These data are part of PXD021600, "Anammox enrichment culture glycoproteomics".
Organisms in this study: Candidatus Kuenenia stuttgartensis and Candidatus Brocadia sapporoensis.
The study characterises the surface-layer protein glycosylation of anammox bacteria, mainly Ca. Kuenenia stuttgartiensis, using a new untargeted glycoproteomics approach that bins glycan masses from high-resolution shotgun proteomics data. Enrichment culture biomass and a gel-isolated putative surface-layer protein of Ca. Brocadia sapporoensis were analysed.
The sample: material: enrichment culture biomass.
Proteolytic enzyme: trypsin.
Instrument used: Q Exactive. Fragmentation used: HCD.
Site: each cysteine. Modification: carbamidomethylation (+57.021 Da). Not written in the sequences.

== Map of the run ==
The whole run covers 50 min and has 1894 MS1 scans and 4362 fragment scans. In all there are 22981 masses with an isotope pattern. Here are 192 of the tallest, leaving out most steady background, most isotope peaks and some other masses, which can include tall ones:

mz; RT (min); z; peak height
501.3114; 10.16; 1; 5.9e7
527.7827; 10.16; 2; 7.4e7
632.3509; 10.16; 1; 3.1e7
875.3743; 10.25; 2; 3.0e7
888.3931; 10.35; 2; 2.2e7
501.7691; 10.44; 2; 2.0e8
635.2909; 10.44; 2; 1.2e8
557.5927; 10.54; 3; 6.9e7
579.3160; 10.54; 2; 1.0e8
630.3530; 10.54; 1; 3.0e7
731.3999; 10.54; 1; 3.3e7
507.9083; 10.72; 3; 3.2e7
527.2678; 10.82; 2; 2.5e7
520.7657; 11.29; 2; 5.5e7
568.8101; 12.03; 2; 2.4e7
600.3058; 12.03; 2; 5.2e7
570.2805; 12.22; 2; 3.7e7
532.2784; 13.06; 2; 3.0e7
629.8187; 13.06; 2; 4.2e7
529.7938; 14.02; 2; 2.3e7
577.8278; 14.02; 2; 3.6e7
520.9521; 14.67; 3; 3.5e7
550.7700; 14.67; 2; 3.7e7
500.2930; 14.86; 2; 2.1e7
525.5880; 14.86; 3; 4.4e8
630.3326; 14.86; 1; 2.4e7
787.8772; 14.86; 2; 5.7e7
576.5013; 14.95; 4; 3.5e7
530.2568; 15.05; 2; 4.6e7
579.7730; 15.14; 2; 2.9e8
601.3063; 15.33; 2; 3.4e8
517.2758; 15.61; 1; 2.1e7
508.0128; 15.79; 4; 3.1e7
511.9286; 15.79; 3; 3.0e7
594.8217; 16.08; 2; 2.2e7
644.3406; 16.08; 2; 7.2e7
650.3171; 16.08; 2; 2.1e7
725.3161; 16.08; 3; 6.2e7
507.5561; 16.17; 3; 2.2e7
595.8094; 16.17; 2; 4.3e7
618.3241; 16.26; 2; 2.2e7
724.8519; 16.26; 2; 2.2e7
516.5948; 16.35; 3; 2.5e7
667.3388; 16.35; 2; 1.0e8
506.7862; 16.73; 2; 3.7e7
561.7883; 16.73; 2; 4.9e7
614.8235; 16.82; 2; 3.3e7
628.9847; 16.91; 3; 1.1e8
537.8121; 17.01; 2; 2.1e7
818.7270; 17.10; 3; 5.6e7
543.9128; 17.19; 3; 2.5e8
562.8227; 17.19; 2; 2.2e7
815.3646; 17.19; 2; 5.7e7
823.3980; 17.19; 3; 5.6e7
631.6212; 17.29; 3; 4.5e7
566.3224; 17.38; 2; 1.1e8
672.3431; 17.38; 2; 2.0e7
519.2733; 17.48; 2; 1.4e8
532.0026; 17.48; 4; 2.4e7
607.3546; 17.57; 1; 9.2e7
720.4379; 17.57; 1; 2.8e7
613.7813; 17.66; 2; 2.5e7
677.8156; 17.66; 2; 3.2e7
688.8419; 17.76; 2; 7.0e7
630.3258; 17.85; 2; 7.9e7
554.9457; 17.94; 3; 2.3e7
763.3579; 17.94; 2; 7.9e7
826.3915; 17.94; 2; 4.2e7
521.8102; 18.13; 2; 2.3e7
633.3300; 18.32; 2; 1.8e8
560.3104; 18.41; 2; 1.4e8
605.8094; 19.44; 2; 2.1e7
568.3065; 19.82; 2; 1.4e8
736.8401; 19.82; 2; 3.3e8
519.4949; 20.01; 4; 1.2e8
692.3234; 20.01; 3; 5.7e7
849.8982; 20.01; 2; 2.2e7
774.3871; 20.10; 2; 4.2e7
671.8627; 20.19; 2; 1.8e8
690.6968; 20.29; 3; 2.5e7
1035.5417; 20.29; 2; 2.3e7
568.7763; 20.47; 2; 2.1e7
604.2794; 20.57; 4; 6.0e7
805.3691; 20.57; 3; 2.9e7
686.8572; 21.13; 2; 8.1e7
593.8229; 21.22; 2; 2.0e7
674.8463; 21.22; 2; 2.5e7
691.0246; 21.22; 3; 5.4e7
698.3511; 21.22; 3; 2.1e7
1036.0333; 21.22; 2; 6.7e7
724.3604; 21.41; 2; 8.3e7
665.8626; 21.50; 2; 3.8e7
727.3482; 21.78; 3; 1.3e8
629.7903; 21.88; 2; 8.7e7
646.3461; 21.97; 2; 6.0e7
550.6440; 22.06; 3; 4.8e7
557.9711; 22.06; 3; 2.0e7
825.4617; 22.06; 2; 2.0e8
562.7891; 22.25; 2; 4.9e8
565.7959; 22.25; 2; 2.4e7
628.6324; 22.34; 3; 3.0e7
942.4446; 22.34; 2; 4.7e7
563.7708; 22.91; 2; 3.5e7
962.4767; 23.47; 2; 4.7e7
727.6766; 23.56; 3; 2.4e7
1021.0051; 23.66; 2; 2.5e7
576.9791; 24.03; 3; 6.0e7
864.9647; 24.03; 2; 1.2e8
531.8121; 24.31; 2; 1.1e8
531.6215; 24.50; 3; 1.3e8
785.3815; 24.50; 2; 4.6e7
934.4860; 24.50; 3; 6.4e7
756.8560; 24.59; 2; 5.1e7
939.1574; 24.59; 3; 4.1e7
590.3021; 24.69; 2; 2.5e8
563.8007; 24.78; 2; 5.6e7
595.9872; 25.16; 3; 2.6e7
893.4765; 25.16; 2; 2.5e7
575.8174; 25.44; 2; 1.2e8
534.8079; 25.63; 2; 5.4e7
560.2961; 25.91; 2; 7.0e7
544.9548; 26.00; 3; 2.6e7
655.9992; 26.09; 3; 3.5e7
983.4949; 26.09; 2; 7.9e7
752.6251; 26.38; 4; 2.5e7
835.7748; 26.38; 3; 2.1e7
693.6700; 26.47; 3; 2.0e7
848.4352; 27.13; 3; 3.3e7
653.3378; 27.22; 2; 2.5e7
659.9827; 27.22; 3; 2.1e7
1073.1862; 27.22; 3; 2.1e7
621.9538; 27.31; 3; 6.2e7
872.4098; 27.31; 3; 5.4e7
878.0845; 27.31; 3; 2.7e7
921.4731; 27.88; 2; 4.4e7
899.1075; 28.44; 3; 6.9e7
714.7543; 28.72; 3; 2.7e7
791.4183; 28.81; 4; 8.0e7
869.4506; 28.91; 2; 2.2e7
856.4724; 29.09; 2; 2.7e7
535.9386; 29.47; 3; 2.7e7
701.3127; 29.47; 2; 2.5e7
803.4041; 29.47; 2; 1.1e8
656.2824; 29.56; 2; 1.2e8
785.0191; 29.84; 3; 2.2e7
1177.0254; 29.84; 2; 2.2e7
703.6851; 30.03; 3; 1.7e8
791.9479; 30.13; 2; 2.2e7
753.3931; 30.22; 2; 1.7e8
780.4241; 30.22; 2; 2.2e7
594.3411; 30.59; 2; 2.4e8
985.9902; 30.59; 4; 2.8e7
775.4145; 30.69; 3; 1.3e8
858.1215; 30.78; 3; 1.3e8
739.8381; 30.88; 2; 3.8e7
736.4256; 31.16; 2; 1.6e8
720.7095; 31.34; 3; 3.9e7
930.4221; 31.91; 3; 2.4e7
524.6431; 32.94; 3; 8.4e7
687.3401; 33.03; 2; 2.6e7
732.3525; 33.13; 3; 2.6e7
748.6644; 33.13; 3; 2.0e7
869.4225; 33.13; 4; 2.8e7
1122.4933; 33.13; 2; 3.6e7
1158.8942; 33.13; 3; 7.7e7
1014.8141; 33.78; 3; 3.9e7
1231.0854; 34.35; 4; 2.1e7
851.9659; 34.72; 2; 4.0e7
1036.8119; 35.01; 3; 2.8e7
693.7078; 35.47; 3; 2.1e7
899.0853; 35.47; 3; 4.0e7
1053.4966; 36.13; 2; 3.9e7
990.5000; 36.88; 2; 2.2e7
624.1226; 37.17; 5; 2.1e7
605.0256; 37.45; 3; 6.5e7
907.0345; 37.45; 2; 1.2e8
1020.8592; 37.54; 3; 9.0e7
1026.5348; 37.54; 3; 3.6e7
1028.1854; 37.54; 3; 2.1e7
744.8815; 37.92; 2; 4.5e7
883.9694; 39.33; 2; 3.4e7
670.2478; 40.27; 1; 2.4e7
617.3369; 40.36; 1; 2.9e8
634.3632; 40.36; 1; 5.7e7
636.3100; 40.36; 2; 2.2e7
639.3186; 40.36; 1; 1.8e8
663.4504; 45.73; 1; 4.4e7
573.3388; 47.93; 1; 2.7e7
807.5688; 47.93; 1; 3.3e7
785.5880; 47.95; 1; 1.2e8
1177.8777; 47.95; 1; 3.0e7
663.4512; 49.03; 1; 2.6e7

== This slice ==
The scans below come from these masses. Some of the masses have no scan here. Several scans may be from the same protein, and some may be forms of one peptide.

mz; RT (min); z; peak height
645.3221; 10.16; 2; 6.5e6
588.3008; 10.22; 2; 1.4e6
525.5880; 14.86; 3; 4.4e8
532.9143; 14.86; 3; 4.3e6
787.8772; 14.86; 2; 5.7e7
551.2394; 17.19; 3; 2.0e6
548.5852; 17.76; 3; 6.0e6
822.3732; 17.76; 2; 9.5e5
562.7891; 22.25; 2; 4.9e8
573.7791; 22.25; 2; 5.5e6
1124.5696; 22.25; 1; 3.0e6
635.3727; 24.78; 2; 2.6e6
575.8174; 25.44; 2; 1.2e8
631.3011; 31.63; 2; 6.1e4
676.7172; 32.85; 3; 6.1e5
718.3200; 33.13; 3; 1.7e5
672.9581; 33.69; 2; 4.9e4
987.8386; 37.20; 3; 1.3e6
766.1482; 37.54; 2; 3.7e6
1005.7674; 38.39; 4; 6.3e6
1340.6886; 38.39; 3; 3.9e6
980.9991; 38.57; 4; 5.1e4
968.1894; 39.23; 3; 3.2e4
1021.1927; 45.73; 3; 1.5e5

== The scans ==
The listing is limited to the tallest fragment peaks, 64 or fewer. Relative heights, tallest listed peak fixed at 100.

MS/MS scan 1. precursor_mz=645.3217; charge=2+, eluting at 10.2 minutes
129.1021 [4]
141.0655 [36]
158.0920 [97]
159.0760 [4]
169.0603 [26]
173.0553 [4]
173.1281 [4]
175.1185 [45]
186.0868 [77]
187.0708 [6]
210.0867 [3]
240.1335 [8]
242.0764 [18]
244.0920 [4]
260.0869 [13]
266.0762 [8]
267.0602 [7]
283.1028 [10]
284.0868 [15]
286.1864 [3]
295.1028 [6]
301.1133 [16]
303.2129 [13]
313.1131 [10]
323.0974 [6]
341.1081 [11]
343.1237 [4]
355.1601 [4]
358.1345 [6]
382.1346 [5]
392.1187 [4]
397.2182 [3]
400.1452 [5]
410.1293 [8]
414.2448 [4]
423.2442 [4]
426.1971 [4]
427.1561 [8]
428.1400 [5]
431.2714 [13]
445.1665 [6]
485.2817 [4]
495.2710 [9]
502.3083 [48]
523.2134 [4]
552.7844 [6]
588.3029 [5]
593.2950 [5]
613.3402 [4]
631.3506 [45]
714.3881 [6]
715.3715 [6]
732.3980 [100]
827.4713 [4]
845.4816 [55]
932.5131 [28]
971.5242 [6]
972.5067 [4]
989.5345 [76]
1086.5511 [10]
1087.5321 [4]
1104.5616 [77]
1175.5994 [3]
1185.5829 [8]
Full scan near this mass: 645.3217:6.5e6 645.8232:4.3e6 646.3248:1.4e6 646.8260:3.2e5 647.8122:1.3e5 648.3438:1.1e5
Hits:
1. NADGSLTEAQKR - confident
Source protein: Hydrazine synthase subunit gamma (kuste2860, Q1Q0T3, Kuenenia stuttgartiensis)
Fragment matches: 158.0920: a2, 159.0760: internal AD-CO, 169.0603: b2-NH3, 173.0553: internal DG, 175.1185: y1, 186.0868: b2, 187.0708: internal AD, 242.0764: internal DGS-H2O, 244.0920: internal ADG, 260.0869: internal DGS, 283.1028: b3-H2O, 284.0868: b3-NH3, 286.1864: y2-NH3, 301.1133: b3, 303.2129: y2, 341.1081: b4-NH3, 358.1345: b4, 414.2448: y3-NH3, 423.2442: y7++, 427.1561: b5-H2O, 428.1400: b5-NH3, 431.2714: y3, 445.1665: b5, 485.2817: y4-NH3, 495.2710: y9++, 502.3083: y4, 552.7844: y10++, 588.3029: y11++, 613.3402: y5-H2O, 631.3506: y5, 714.3881: y6-H2O, 715.3715: y6-NH3, 732.3980: y6, 827.4713: y7-H2O, 845.4816: y7, 932.5131: y8, 971.5242: y9-H2O, 972.5067: y9-NH3, 989.5345: y9, 1086.5511: y10-H2O, 1087.5321: y10-NH3, 1104.5616: y10, 1175.5994: y11

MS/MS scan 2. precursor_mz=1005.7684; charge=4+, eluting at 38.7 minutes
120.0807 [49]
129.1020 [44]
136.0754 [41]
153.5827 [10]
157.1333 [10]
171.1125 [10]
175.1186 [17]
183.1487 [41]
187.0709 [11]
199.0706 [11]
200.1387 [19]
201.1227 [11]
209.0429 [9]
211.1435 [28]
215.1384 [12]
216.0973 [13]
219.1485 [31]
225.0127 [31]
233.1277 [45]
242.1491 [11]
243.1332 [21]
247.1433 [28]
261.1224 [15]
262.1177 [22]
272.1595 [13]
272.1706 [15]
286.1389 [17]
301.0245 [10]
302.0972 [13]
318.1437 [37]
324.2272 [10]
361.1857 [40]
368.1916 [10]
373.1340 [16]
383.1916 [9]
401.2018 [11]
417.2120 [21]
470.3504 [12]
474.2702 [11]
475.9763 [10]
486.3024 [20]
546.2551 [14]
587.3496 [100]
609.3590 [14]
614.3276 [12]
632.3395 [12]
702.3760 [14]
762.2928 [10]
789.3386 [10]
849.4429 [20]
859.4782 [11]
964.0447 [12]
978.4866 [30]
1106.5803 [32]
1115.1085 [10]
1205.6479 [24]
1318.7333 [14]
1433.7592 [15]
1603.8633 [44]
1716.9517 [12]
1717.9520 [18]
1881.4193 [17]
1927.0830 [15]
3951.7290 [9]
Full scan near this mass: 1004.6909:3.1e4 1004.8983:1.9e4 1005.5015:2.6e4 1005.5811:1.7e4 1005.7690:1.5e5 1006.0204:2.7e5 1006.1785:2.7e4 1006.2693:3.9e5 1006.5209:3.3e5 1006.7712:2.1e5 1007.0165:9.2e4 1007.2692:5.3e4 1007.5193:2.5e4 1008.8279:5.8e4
Hits:
1. VFNISALEAGEDPYGVESNTPIIGLDLVKEFDTPTLR - confident
Source protein: Hydrazine synthase subunit gamma (kuste2860, Q1Q0T3, Kuenenia stuttgartiensis)
Fragment matches: 120.0807: imm(F), 136.0754: imm(Y), 171.1125: internal IG, 175.1186: y1, 183.1487: internal PI-CO, 187.0709: internal GE, 201.1227: internal IS, 211.1435: internal PI, 215.1384: internal TL, 216.0973: internal NT, 219.1485: a2, 233.1277: internal PY-CO, 243.1332: internal LE, 247.1433: b2, 261.1224: internal PY, 262.1177: internal FN, 272.1595: internal ISA, 286.1389: internal GVE, 302.0972: internal GED, 318.1437: internal PYG, 324.2272: internal PII, 361.1857: b3, 373.1340: internal AGED, 401.2018: internal SALE, 417.2120: internal PYGV, 474.2702: b4, 486.3024: y4, 546.2551: internal PYGVE, 587.3496: y5, 609.3590: internal PIIGLD, 614.3276: b6-H2O, 632.3395: b6, 702.3760: y6, 849.4429: y7, 964.0447: y17++, 978.4866: y8, 1106.5803: y9, 1115.1085: y20++, 1205.6479: y10, 1318.7333: y11, 1433.7592: y12, 1603.8633: y14, 1716.9517: y15, 1717.9520: y15 13C, 1927.0830: y17

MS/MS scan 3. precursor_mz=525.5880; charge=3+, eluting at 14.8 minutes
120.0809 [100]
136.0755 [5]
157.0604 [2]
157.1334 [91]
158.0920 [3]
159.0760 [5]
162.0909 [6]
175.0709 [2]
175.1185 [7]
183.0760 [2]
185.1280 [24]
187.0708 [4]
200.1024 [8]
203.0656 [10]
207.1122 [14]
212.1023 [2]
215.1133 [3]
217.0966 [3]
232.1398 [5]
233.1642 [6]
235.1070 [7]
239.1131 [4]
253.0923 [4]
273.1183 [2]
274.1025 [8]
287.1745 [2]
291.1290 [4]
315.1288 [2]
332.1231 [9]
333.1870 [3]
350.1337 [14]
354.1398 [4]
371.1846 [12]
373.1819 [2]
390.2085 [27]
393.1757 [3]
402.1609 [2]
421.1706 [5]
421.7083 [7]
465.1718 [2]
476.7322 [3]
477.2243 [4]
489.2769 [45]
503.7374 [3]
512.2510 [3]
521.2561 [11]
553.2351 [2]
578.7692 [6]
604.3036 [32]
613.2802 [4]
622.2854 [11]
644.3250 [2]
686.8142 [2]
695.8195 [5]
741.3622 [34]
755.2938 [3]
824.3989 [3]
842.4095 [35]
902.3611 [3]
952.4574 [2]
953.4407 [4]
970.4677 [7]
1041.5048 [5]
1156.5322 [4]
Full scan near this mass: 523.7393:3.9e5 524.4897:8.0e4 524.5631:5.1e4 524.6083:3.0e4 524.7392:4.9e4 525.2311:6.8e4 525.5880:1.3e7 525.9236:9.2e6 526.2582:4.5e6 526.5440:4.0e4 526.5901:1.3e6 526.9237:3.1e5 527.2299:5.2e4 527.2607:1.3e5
Hits:
1. ALFSDAQTHDVGTGR - confident
Source protein: Hydrazine synthase subunit gamma (kuste2860, Q1Q0T3, Kuenenia stuttgartiensis)
Fragment matches: 120.0809: imm(F), 157.1334: a2, 158.0920: y1-NH3, 159.0760: internal GT, 175.0709: internal SD-CO, 175.1185: y1, 185.1280: b2, 187.0708: internal DA, 200.1024: internal AQ, 203.0656: internal SD, 207.1122: internal FS-CO, 215.1133: y2-NH3, 217.0966: internal FS-H2O, 232.1398: y2, 235.1070: internal FS, 239.1131: internal TH, 253.0923: internal HD, 274.1025: internal SDA, 315.1288: internal DAQ, 332.1231: internal FSD-H2O, 333.1870: y3, 350.1337: internal FSD, 354.1398: internal THD, 371.1846: y7++, 373.1819: y4-NH3, 390.2085: y4, 402.1609: internal SDAQ, 421.1706: internal FSDA, 421.7083: y8++, 476.7322: y9-H2O++, 477.2243: b9-H2O++, 489.2769: y5, 512.2510: y10-H2O++, 521.2561: y10++, 578.7692: y11++, 604.3036: y6, 613.2802: b12-NH3++, 622.2854: y12++, 686.8142: y13-H2O++, 695.8195: y13++, 741.3622: y7, 824.3989: y8-H2O, 842.4095: y8, 952.4574: y9-H2O, 953.4407: b9-H2O, 970.4677: y9, 1041.5048: y10, 1156.5322: y11

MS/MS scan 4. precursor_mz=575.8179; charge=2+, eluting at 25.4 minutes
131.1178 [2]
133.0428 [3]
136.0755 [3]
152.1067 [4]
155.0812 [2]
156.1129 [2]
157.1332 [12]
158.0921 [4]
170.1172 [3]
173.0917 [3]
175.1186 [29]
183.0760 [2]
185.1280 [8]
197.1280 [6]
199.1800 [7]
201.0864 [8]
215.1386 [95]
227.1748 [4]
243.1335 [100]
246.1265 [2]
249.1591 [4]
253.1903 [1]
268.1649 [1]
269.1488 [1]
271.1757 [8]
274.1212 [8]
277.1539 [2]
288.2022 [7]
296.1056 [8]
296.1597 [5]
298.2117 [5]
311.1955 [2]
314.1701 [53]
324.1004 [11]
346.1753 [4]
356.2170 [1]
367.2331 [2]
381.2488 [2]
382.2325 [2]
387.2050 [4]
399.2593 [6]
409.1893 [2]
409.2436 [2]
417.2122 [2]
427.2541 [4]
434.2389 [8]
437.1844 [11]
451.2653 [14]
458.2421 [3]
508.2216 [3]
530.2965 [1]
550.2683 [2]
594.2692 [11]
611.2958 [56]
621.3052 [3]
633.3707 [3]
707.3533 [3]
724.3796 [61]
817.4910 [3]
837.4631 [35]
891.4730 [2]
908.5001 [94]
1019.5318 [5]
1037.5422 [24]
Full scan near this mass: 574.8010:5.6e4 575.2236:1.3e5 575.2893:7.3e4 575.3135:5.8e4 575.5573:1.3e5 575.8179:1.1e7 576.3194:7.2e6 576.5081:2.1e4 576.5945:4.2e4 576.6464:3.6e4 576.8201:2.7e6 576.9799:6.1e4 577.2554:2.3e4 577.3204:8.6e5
Hits:
1. LEALICYIR - confident
Source protein: Hydrazine synthase subunit gamma (kuste2860, Q1Q0T3, Kuenenia stuttgartiensis)
Fragment matches: 133.0428: imm(C(cam)), 136.0755: imm(Y), 157.1332: internal AL-CO, 158.0921: y1-NH3, 173.0917: internal EA-CO, 175.1186: y1, 183.0760: internal EA-H2O, 185.1280: internal AL, 199.1800: internal LI-CO, 201.0864: internal EA, 215.1386: a2, 227.1748: internal LI, 243.1335: b2, 246.1265: internal IC-CO, 249.1591: internal YI-CO, 271.1757: y2-NH3, 274.1212: internal IC, 277.1539: internal YI, 288.2022: y2, 296.1056: internal CY-CO, 296.1597: b3-H2O, 298.2117: internal ALI, 314.1701: b3, 324.1004: internal CY, 387.2050: internal LIC, 399.2593: a4, 409.2436: b4-H2O, 427.2541: b4, 434.2389: y3-NH3, 437.1844: internal ICY, 451.2653: y3, 458.2421: internal ALIC, 550.2683: internal LICY, 594.2692: y4-NH3, 611.2958: y4, 707.3533: y5-NH3, 724.3796: y5, 837.4631: y6, 891.4730: y7-NH3, 908.5001: y7, 1019.5318: y8-H2O, 1037.5422: y8

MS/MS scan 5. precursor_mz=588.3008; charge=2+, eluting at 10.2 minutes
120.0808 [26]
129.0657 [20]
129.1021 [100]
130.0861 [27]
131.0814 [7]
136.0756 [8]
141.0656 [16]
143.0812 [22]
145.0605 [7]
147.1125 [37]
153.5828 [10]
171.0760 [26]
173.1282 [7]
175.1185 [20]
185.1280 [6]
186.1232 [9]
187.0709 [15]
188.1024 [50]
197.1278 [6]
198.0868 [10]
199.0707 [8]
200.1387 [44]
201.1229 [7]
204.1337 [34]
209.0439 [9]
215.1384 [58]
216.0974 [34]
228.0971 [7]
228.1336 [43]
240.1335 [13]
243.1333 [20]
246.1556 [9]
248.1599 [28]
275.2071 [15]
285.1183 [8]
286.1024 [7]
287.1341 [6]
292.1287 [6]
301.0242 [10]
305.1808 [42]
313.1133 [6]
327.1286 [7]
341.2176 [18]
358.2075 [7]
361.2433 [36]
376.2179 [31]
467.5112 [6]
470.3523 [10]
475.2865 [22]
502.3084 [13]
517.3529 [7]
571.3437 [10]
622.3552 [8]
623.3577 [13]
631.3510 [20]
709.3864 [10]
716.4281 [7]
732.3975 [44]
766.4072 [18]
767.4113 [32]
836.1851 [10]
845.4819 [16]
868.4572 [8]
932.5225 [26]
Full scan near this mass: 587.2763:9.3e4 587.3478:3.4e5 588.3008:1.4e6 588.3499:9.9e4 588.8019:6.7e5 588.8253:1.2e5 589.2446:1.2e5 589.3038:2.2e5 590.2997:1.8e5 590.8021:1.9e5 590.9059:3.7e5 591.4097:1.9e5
Against scan 1, this peptide measures about 114.04 Da lighter. Recurring here: that scan's y1, y4, y5, y6, y7 and y8. Shifted by that mass: that scan's b3 to 187.0709 (b2 here).
Hits:
1. ADGSLTEAQKR - confident
Source protein: Hydrazine synthase subunit gamma (kuste2860, Q1Q0T3, Kuenenia stuttgartiensis)
Fragment matches: 175.1185: y1, 187.0709: b2, 216.0974: a3, 313.1133: b4-H2O, 502.3084: y4, 631.3510: y5, 732.3975: y6, 845.4819: y7, 932.5225: y8

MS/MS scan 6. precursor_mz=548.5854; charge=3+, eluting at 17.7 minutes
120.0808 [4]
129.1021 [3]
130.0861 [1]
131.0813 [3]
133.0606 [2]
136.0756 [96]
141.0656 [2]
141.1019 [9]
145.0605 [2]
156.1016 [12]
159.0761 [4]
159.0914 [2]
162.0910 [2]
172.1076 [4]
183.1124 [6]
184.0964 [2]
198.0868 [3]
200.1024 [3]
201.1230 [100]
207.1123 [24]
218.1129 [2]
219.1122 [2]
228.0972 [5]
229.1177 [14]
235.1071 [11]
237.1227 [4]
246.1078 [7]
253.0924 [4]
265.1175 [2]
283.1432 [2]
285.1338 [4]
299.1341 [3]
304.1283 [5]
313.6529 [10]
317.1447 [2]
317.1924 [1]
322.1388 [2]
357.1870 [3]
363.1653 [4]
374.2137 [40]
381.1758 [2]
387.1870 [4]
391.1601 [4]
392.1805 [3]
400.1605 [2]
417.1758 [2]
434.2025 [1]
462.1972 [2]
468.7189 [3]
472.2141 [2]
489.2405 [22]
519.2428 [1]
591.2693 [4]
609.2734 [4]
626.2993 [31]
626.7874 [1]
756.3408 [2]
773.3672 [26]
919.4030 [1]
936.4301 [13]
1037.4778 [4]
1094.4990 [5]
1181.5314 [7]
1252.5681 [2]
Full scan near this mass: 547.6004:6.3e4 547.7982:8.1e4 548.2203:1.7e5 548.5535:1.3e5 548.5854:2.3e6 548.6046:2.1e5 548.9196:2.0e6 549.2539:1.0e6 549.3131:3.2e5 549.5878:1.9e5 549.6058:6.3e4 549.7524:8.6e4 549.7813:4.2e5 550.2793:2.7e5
Hits:
1. DIYASGTYFHDGGAR(me) - fairly confident
Source protein: Hydrazine synthase subunit gamma (kuste2860, Q1Q0T3, Kuenenia stuttgartiensis)
Fragment matches: 120.0808: imm(F), 131.0813: internal AS-CO, 136.0756: imm(Y), 141.0656: internal AS-H2O, 145.0605: internal SG, 159.0761: internal AS, 172.1076: y1-NH3, 201.1230: a2, 207.1123: internal YA-CO, 228.0972: internal SGT-H2O, 229.1177: b2, 235.1071: internal YA, 237.1227: internal TY-CO, 246.1078: internal SGT, 253.0924: internal HD, 265.1175: internal TY, 285.1338: internal FH, 304.1283: internal YAS-H2O, 313.6529: y6++, 317.1447: internal ASGT, 317.1924: y3, 322.1388: internal YAS, 357.1870: y4-NH3, 374.2137: y4, 387.1870: y7++, 392.1805: b3, 400.1605: internal FHD, 468.7189: y8++, 472.2141: y5-NH3, 489.2405: y5, 519.2428: y9++, 591.2693: y11++, 609.2734: y6-NH3, 626.2993: y6, 626.7874: y12++, 756.3408: y7-NH3, 773.3672: y7, 919.4030: y8-NH3, 936.4301: y8, 1037.4778: y9, 1094.4990: y10, 1181.5314: y11, 1252.5681: y12

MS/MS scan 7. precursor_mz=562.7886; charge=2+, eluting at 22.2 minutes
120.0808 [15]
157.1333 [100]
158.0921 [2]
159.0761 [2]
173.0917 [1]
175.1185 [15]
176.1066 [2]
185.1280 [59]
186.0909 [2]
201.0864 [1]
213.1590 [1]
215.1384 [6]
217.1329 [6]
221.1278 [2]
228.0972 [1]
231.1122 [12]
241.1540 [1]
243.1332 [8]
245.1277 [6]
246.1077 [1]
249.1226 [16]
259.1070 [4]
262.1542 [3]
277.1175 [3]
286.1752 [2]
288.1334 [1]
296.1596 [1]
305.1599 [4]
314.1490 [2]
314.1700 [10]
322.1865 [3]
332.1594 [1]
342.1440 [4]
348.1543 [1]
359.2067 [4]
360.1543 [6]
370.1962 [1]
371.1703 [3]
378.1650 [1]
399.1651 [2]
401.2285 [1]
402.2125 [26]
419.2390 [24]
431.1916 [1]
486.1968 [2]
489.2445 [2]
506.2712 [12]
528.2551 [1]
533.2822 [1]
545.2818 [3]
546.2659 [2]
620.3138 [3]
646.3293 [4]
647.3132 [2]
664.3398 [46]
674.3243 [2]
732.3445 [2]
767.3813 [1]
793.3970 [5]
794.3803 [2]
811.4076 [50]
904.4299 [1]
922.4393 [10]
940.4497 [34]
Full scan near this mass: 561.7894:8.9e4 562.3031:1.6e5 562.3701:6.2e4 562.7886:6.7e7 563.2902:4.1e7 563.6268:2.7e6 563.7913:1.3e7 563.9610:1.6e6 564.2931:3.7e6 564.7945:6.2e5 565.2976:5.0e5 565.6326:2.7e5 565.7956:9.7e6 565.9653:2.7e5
Hits:
1. ALEFTGSPFR - confident
Source protein: Hydrazine synthase subunit gamma (kuste2860, Q1Q0T3, Kuenenia stuttgartiensis)
Fragment matches: 120.0808: imm(F), 157.1333: a2, 158.0921: y1-NH3, 159.0761: internal TG, 175.1185: y1, 185.1280: b2, 215.1384: internal LE-CO, 217.1329: internal PF-CO, 221.1278: internal FT-CO, 228.0972: internal TGS-H2O, 231.1122: internal FT-H2O, 243.1332: internal LE, 245.1277: internal PF, 246.1077: internal TGS, 249.1226: internal FT, 259.1070: internal EF-H2O, 277.1175: internal EF, 286.1752: a3, 296.1596: b3-H2O, 305.1599: y2-NH3, 314.1490: internal SPF-H2O, 314.1700: b3, 322.1865: y2, 332.1594: internal SPF, 360.1543: internal EFT-H2O, 378.1650: internal EFT, 401.2285: y3-H2O, 402.2125: y3-NH3, 419.2390: y3, 489.2445: y4-NH3, 506.2712: y4, 545.2818: y5-H2O, 546.2659: y5-NH3, 646.3293: y6-H2O, 647.3132: y6-NH3, 664.3398: y6, 793.3970: y7-H2O, 794.3803: y7-NH3, 811.4076: y7, 922.4393: y8-H2O, 940.4497: y8

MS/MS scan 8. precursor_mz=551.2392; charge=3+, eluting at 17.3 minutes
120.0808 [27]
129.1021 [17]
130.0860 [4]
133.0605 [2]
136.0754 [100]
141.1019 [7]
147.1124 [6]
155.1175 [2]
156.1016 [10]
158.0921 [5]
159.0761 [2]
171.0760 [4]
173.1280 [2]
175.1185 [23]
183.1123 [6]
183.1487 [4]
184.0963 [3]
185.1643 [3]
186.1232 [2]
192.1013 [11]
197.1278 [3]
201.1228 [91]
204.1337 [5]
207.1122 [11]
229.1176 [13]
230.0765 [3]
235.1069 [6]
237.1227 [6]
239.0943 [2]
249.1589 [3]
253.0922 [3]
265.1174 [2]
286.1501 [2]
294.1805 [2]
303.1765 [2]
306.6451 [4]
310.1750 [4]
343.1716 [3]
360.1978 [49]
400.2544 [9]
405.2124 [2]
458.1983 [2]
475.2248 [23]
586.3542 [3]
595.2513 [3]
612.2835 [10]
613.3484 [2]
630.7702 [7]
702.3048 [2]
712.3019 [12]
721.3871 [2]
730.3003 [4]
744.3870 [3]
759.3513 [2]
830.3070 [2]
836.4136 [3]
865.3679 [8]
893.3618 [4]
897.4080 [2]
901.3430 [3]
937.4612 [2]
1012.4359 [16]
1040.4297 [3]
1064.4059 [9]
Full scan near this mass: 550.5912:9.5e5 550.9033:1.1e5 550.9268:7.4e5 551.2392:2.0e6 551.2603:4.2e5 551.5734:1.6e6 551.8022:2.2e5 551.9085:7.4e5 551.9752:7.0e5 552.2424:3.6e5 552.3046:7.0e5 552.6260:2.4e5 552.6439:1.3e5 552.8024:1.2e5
Hits: no confident match

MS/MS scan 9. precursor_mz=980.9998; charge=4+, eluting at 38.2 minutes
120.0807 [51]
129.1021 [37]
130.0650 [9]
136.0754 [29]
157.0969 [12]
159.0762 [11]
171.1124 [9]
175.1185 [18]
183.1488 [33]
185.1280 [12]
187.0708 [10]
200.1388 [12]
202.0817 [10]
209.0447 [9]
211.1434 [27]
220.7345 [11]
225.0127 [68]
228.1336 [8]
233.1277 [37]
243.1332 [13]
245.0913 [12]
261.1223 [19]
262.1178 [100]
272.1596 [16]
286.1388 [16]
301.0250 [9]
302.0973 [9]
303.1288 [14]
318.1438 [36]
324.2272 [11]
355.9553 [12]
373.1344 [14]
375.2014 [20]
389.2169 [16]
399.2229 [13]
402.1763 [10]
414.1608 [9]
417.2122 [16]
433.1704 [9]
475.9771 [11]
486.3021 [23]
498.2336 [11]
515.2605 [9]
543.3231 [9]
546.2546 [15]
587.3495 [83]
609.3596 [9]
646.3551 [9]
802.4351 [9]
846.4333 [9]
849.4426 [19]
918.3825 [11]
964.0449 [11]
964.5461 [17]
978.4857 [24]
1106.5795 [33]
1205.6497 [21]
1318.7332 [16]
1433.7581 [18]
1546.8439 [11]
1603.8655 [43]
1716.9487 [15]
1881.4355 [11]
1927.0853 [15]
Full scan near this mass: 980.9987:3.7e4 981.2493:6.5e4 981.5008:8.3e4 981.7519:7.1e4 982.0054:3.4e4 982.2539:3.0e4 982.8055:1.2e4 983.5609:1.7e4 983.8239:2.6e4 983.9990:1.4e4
Compared with scan 2, the neutral mass is about 99.07 Da lighter. Shared peaks include that scan's y9, y10, y11, y12, y14, y15, y17 and y17++. Shifted by that mass: that scan's b3 to 262.1178 (b2 here), b4 to 375.2014 (b3 here).
Hits:
1. FNISALEAGEDPYGVESNTPIIGLDLVKEFDTPTLR - fairly confident
Source protein: Hydrazine synthase subunit gamma (kuste2860, Q1Q0T3, Kuenenia stuttgartiensis)
Fragment matches: 120.0807: imm(F), 129.1021: internal GV-CO, 136.0754: imm(Y), 157.0969: internal GV, 159.0762: internal SA, 171.1124: internal IG, 175.1185: y1, 183.1488: internal PI-CO, 185.1280: internal AL, 187.0708: internal GE, 200.1388: internal NI-CO, 202.0817: internal SN, 211.1434: internal PI, 228.1336: internal NI, 233.1277: internal PY-CO, 243.1332: internal LE, 245.0913: b2-NH3, 261.1223: internal PY, 262.1178: b2, 272.1596: internal ISA, 286.1388: internal GVE, 302.0973: internal GED, 303.1288: internal SNT, 318.1438: internal PYG, 324.2272: internal PII, 373.1344: internal AGED, 375.2014: b3, 399.2229: internal IGLD, 417.2122: internal PYGV, 433.1704: internal DPYG, 486.3021: y4, 515.2605: b5-H2O, 546.2546: internal PYGVE, 587.3495: y5, 609.3596: internal PIIGLD, 646.3551: b6, 802.4351: y14++, 846.4333: b8, 849.4426: y7, 964.0449: y17++, 964.5461: y17++ 13C, 978.4857: y8, 1106.5795: y9, 1205.6497: y10, 1318.7332: y11, 1433.7581: y12, 1546.8439: y13, 1603.8655: y14, 1716.9487: y15, 1927.0853: y17

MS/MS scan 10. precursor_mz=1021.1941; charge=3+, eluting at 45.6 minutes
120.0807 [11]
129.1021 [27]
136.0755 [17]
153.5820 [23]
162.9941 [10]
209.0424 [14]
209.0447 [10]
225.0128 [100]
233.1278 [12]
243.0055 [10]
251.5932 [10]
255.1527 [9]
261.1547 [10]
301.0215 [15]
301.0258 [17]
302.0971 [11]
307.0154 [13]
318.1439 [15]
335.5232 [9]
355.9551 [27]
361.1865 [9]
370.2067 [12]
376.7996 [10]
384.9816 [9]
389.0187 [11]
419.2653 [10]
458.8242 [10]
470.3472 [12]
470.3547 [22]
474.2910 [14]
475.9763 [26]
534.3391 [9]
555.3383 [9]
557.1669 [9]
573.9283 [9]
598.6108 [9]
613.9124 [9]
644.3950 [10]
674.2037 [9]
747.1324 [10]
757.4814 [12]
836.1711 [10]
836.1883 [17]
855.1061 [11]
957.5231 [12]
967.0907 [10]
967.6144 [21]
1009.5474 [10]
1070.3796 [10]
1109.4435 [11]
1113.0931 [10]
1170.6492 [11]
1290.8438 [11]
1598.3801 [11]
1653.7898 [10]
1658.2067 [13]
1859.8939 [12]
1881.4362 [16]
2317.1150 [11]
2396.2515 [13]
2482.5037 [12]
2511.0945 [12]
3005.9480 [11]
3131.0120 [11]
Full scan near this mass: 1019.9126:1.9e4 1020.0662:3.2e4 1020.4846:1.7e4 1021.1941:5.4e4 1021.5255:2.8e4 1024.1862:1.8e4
Hits:
1. VFNISALEAGEDPYGVESNTPIIGLDLVK picked at isotope +1 - tentative
2. VFNISALEAGEDPYGVESN(deam)TPIIGLDLVK - doubtful
Source protein: Hydrazine synthase subunit gamma (kuste2860, Q1Q0T3, Kuenenia stuttgartiensis), if the peptide is right
Fragment matches for the first candidate: 120.0807: imm(F), 129.1021: y1-H2O, 136.0755: imm(Y), 361.1865: b3, 474.2910: y4, 644.3950: y6, 757.4814: y7, 967.6144: y9

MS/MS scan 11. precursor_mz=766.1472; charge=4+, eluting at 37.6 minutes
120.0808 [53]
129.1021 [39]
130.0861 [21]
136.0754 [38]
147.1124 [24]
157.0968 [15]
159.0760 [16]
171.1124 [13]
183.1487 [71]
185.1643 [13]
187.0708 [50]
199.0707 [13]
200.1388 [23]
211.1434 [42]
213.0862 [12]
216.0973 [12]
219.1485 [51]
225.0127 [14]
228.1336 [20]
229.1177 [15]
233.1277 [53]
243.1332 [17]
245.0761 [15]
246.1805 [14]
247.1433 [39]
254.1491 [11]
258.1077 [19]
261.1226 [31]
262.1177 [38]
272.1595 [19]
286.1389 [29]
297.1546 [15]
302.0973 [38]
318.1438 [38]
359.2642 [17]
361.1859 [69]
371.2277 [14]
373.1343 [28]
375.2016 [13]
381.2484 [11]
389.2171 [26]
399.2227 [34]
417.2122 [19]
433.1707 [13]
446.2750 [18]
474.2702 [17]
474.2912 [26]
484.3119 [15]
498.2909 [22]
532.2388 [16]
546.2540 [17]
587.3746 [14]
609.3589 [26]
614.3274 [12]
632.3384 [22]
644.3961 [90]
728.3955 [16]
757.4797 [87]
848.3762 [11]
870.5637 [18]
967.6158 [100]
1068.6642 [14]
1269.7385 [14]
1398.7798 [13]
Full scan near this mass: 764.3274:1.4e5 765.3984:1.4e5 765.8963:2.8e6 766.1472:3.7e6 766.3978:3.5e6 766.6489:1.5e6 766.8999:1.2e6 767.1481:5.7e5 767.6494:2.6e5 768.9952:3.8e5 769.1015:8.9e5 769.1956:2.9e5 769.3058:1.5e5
Hits:
1. VFNISALEAGEDPYGVESNTPIIGLDLVK picked at isotope +1 - confident
Source protein: Hydrazine synthase subunit gamma (kuste2860, Q1Q0T3, Kuenenia stuttgartiensis)
Fragment matches: 120.0808: imm(F), 129.1021: y1-H2O, 130.0861: y1-NH3, 136.0754: imm(Y), 147.1124: y1, 157.0968: internal GV, 159.0760: internal SA, 171.1124: internal IG, 183.1487: internal PI-CO, 187.0708: internal GE, 200.1388: internal NI-CO, 211.1434: internal PI, 213.0862: internal DP, 216.0973: internal NT, 219.1485: a2, 228.1336: internal NI, 229.1177: internal VE, 233.1277: internal PY-CO, 243.1332: internal LE, 245.0761: internal ED, 246.1805: y2, 247.1433: b2, 254.1491: internal ISA-H2O, 258.1077: internal EAG, 261.1226: internal PY, 262.1177: internal FN, 272.1595: internal ISA, 286.1389: internal GVE, 302.0973: internal GED, 318.1438: internal PYG, 359.2642: y3, 361.1859: b3, 373.1343: internal AGED, 375.2016: internal FNI, 381.2484: internal PIIG, 399.2227: internal IGLD, 417.2122: internal PYGV, 433.1707: internal DPYG, 446.2750: a4, 474.2702: b4, 474.2912: y4, 484.3119: y9++, 546.2540: internal PYGVE, 587.3746: y5, 609.3589: internal PIIGLD, 614.3274: b6-H2O, 632.3384: b6, 644.3961: y6, 728.3955: b7-NH3, 757.4797: y7, 870.5637: y8, 967.6158: y9, 1068.6642: y10, 1269.7385: y12, 1398.7798: y13

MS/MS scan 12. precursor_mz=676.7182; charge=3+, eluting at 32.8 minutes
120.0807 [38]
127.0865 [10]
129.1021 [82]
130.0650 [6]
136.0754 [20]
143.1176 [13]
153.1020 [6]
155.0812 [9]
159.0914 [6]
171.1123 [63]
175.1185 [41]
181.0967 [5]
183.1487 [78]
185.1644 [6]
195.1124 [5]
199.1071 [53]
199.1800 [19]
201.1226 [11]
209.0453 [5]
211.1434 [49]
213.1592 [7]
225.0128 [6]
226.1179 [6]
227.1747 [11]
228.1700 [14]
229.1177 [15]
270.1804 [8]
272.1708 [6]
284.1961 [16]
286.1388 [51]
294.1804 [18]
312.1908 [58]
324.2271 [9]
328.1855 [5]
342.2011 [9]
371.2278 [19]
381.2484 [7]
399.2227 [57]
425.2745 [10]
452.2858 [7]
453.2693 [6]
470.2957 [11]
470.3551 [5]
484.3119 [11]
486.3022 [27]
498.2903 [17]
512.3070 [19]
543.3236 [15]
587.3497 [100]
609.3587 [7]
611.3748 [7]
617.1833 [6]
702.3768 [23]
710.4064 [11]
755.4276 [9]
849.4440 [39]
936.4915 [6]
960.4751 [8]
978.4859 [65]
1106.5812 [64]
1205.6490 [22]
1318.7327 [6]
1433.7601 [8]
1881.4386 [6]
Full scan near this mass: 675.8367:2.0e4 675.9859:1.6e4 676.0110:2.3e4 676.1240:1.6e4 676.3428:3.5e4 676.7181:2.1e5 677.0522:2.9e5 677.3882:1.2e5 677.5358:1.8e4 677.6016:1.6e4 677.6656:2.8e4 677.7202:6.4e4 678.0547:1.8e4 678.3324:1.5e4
Against scan 9, the neutral mass is about 1892.84 Da lighter. The peaks in common include that scan's y4, y5, y7, y8, y9, y10, y11 and y12.
Hits:
1. TPIIGLDLVKEFDTPTLR - confident
Source protein: Hydrazine synthase subunit gamma (kuste2860, Q1Q0T3, Kuenenia stuttgartiensis)
Fragment matches: 120.0807: imm(F), 171.1123: a2, 175.1185: y1, 181.0967: b2-H2O, 183.1487: internal PI-CO, 185.1644: internal LV-CO, 199.1071: b2, 199.1800: internal II-CO, 201.1226: internal LD-CO, 211.1434: internal PI, 213.1592: internal LV, 227.1747: internal II, 228.1700: internal VK, 229.1177: internal LD, 284.1961: a3, 286.1388: internal GLD, 294.1804: y5++, 312.1908: b3, 324.2271: internal PII, 328.1855: internal DLV, 342.2011: internal LDL, 381.2484: internal PIIG, 399.2227: internal IGLD, 425.2745: b4, 470.2957: internal LVKE, 486.3022: y4, 587.3497: y5, 609.3587: internal PIIGLD, 702.3768: y6, 710.4064: b7, 849.4440: y7, 960.4751: y8-H2O, 978.4859: y8, 1106.5812: y9, 1205.6490: y10, 1318.7327: y11, 1433.7601: y12

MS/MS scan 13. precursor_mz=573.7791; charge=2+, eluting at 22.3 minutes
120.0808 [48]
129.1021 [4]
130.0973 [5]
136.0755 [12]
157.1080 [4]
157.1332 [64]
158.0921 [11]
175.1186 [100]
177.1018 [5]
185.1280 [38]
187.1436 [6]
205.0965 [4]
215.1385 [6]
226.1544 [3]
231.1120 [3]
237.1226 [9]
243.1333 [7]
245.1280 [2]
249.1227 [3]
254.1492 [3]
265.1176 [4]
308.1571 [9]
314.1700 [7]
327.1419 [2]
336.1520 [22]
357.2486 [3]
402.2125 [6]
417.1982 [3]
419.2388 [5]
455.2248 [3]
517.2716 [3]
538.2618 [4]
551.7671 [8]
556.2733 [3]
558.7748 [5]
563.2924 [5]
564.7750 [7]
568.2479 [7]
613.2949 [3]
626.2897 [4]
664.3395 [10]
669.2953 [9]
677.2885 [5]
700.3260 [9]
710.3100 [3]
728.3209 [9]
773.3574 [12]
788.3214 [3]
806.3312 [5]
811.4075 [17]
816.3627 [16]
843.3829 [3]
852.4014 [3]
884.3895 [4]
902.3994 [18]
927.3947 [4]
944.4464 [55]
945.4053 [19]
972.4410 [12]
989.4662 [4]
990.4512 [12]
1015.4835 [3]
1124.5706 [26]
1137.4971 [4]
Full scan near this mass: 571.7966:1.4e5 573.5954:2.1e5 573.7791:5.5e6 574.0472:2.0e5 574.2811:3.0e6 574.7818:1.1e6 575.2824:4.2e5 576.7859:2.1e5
Against scan 7, the neutral mass is about 21.98 Da heavier. Shared peaks include scan 7's b2, y1, y3, y6 and y7. Moved by the same mass: scan 7's b3 to 336.1520.
Hits:
1. ALEFTGSPFR plus a sodium ion in place of a proton (+21.982 Da), site not determined - fairly confident
Source protein: Hydrazine synthase subunit gamma (kuste2860, Q1Q0T3, Kuenenia stuttgartiensis)
Fragment matches: 120.0808: imm(F), 157.1080: y1-H2O, 157.1332: a2, 158.0921: y1-NH3, 175.1186: y1, 185.1280: b2, 231.1120: internal FT-H2O, 237.1226: internal LE(na)-CO, 245.1280: internal PF, 249.1227: internal FT, 265.1176: internal LE(na), 308.1571: a3, 336.1520: b3, 402.2125: y3-NH3, 419.2388: y3, 538.2618: y9++, 563.2924: y5, 564.7750: parent-H2O++, 664.3395: y6, 700.3260: a7, 710.3100: b7-H2O, 728.3209: b7, 811.4075: y7, 944.4464: a9, 945.4053: y8-NH3, 972.4410: b9

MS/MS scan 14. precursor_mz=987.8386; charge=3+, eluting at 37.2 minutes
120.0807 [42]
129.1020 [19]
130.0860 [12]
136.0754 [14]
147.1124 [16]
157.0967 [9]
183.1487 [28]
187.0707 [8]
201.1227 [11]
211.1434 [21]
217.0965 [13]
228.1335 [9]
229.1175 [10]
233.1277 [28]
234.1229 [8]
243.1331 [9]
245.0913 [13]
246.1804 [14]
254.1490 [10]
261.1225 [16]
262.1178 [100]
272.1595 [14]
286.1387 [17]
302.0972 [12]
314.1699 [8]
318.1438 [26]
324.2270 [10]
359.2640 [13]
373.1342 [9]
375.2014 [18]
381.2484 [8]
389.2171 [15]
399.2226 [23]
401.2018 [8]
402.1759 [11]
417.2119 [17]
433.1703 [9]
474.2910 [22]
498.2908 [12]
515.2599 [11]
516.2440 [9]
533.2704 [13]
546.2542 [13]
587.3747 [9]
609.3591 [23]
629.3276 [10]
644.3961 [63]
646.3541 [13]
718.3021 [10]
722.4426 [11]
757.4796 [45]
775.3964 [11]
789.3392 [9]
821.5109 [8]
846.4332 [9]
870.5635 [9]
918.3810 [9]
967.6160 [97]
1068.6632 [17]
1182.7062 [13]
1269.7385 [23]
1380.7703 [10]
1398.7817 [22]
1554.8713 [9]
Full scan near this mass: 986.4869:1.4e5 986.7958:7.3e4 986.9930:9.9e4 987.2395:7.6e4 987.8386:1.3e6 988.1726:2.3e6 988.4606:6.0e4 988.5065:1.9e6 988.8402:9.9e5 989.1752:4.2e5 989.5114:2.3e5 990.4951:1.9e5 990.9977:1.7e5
Compared with scan 9, the neutral mass is about 959.48 Da lighter. The peaks in common include scan 9's b2, b3, b6 and b8. Shifted by that mass: scan 9's y10 to 246.1804 (y2 here), y11 to 359.2640 (y3 here), y12 to 474.2910 (y4 here), y13 to 587.3747 (y5 here), y14 to 644.3961 (y6 here).
Hits:
1. FNISALEAGEDPYGVESNTPIIGLDLVK - confident
Source protein: Hydrazine synthase subunit gamma (kuste2860, Q1Q0T3, Kuenenia stuttgartiensis)
Fragment matches: 120.0807: imm(F), 129.1020: y1-H2O, 130.0860: y1-NH3, 136.0754: imm(Y), 147.1124: y1, 157.0967: internal GV, 183.1487: internal PI-CO, 187.0707: internal GE, 201.1227: internal IS, 211.1434: internal PI, 228.1335: internal NI, 229.1175: internal VE, 233.1277: internal PY-CO, 234.1229: a2, 243.1331: internal LE, 245.0913: b2-NH3, 246.1804: y2, 254.1490: internal ISA-H2O, 261.1225: internal PY, 262.1178: b2, 272.1595: internal ISA, 286.1387: internal GVE, 302.0972: internal GED, 314.1699: internal ALE, 318.1438: internal PYG, 324.2270: internal PII, 359.2640: y3, 373.1342: internal AGED, 375.2014: b3, 381.2484: internal PIIG, 399.2226: internal IGLD, 401.2018: internal SALE, 417.2119: internal PYGV, 433.1703: internal DPYG, 474.2910: y4, 515.2599: b5-H2O, 516.2440: b5-NH3, 533.2704: b5, 546.2542: internal PYGVE, 587.3747: y5, 609.3591: internal PIIGLD, 629.3276: b6-NH3, 644.3961: y6, 646.3541: b6, 757.4796: y7, 775.3964: b7, 846.4332: b8, 870.5635: y8, 967.6160: y9, 1068.6632: y10, 1182.7062: y11, 1269.7385: y12, 1380.7703: y13-H2O, 1398.7817: y13, 1554.8713: y15

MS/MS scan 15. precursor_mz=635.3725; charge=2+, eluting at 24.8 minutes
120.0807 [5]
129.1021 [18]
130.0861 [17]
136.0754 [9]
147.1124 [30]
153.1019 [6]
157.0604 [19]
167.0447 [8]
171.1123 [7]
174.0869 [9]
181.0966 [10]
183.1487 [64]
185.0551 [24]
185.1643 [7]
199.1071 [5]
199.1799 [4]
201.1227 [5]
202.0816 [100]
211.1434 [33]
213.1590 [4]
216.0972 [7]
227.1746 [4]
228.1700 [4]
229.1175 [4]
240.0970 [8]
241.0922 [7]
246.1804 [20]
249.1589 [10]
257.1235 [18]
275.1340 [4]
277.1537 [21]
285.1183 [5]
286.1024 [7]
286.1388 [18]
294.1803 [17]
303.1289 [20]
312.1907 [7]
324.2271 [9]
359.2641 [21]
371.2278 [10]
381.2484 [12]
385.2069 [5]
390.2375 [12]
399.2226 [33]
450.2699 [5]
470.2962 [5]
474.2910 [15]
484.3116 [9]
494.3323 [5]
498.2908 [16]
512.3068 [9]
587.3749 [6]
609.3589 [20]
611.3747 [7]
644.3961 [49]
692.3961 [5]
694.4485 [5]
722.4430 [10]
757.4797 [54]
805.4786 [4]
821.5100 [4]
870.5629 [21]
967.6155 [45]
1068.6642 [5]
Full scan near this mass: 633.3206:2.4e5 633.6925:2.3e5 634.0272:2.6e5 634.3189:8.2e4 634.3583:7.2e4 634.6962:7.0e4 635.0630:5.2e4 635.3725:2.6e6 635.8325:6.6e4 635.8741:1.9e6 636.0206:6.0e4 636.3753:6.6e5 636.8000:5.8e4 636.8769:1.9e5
Relative to scan 14, this peptide measures about 1691.76 Da lighter. Recurring here: that scan's y3, y4, y5, y6, y7, y8, y9 and y10.
Hits:
1. SNTPIIGLDLVK - confident
Source protein: Hydrazine synthase subunit gamma (kuste2860, Q1Q0T3, Kuenenia stuttgartiensis)
Fragment matches: 129.1021: y1-H2O, 130.0861: y1-NH3, 147.1124: y1, 171.1123: internal IG, 174.0869: a2, 181.0966: internal TP-H2O, 183.1487: internal PI-CO, 185.0551: b2-NH3, 185.1643: internal LV-CO, 199.1071: internal TP, 199.1799: internal II-CO, 201.1227: internal LD-CO, 202.0816: b2, 211.1434: internal PI, 213.1590: internal LV, 216.0972: internal NT, 227.1746: internal II, 228.1700: y2-H2O, 229.1175: internal LD, 246.1804: y2, 275.1340: a3, 285.1183: b3-H2O, 286.1024: b3-NH3, 286.1388: internal GLD, 294.1803: internal TPI-H2O, 303.1289: b3, 312.1907: internal TPI, 324.2271: internal PII, 359.2641: y3, 381.2484: internal PIIG, 399.2226: internal IGLD, 474.2910: y4, 484.3116: y9++, 494.3323: internal PIIGL, 587.3749: y5, 609.3589: internal PIIGLD, 644.3961: y6, 757.4797: y7, 870.5629: y8, 967.6155: y9, 1068.6642: y10

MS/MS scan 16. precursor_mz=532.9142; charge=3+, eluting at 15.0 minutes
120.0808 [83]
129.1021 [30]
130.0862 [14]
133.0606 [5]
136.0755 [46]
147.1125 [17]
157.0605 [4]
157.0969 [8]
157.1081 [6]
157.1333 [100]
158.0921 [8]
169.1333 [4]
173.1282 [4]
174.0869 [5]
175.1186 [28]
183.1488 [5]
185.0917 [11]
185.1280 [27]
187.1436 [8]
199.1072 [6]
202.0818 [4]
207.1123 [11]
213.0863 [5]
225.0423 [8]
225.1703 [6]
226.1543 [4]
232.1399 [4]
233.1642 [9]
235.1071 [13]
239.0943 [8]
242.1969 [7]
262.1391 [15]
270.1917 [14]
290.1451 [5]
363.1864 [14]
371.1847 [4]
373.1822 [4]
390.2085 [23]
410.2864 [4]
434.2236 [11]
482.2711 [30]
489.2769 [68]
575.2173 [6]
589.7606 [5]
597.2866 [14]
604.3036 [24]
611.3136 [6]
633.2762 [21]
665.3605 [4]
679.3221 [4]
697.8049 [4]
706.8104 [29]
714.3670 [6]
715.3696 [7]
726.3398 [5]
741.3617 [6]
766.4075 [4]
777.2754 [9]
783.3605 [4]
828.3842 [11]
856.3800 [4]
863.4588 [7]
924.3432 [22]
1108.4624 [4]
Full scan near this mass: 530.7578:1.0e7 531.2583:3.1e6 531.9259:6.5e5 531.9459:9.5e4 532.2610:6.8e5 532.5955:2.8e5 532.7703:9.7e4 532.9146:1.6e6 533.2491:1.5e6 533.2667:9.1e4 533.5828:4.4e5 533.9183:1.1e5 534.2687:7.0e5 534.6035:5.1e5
Relative to scan 3, this peptide measures about 21.98 Da heavier. Recurring here: that scan's b2, y1, y2, y4, y5, y6, y7 and y7++. Moved by the same mass, divided by the ion's charge: that scan's y11++ to 589.7606, y12++ to 633.2762, y13++ to 706.8104.
Hits:
1. ALFSDAQTHDVGTGR and a sodium ion in place of a proton (+21.982 Da), position not fixed by the fragments - fairly confident
Source protein: Hydrazine synthase subunit gamma (kuste2860, Q1Q0T3, Kuenenia stuttgartiensis)
Fragment matches: 120.0808: imm(F), 129.1021: internal VG-CO, 157.0969: internal VG, 157.1081: y1-H2O, 157.1333: a2, 158.0921: y1-NH3, 175.1186: y1, 185.1280: b2, 207.1123: internal FS-CO, 232.1399: y2, 235.1071: internal FS, 371.1847: y7++, 373.1822: y4-NH3, 390.2085: y4, 489.2769: y5, 589.7606: y11++, 604.3036: y6, 633.2762: y12++, 697.8049: y13-H2O++, 706.8104: y13++, 741.3617: y7, 828.3842: a8, 856.3800: b8, 1108.4624: b10

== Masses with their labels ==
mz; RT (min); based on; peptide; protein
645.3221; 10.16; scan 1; NADGSLTEAQKR; kuste2860
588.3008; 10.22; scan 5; ADGSLTEAQKR; kuste2860
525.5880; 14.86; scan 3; ALFSDAQTHDVGTGR; kuste2860
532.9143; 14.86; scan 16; ALFSDAQTHDVGTGR, carrying a sodium ion in place of a proton (+21.982 Da) at an undetermined site; kuste2860
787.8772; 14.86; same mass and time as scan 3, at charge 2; ALFSDAQTHDVGTGR; kuste2860
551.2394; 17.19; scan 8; no label; -
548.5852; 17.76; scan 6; DIYASGTYFHDGGAR(me); kuste2860
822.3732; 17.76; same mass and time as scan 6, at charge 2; DIYASGTYFHDGGAR(me); kuste2860
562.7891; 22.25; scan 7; ALEFTGSPFR; kuste2860
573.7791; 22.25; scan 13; ALEFTGSPFR and a sodium ion in place of a proton (+21.982 Da), position not fixed by the fragments; kuste2860
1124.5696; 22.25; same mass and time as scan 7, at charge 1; ALEFTGSPFR; kuste2860
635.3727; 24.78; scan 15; SNTPIIGLDLVK; kuste2860
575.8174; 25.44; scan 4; LEALICYIR; kuste2860
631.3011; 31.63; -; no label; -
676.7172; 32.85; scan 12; TPIIGLDLVKEFDTPTLR; kuste2860
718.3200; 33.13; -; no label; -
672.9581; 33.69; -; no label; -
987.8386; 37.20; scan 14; FNISALEAGEDPYGVESNTPIIGLDLVK; kuste2860
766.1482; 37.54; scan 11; VFNISALEAGEDPYGVESNTPIIGLDLVK picked at isotope +1; kuste2860
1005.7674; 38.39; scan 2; VFNISALEAGEDPYGVESNTPIIGLDLVKEFDTPTLR; kuste2860
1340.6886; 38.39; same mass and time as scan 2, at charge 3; VFNISALEAGEDPYGVESNTPIIGLDLVKEFDTPTLR; kuste2860
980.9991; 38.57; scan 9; FNISALEAGEDPYGVESNTPIIGLDLVKEFDTPTLR; kuste2860
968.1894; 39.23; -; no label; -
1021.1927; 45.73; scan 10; VFNISALEAGEDPYGVESNTPIIGLDLVK picked at isotope +1 (uncertain); kuste2860, if the peptide is right

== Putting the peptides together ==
- Scans 1, 2, 3, 4, 5, 6, 7, 9, 11, 12, 13, 14, 15 and 16: 12 peptides of Hydrazine synthase subunit gamma (kuste2860, Q1Q0T3, Kuenenia stuttgartiensis). These scans cover residues 183-213, 238-252 and 265-316 of its 353 residues. Scan 10 may belong here too.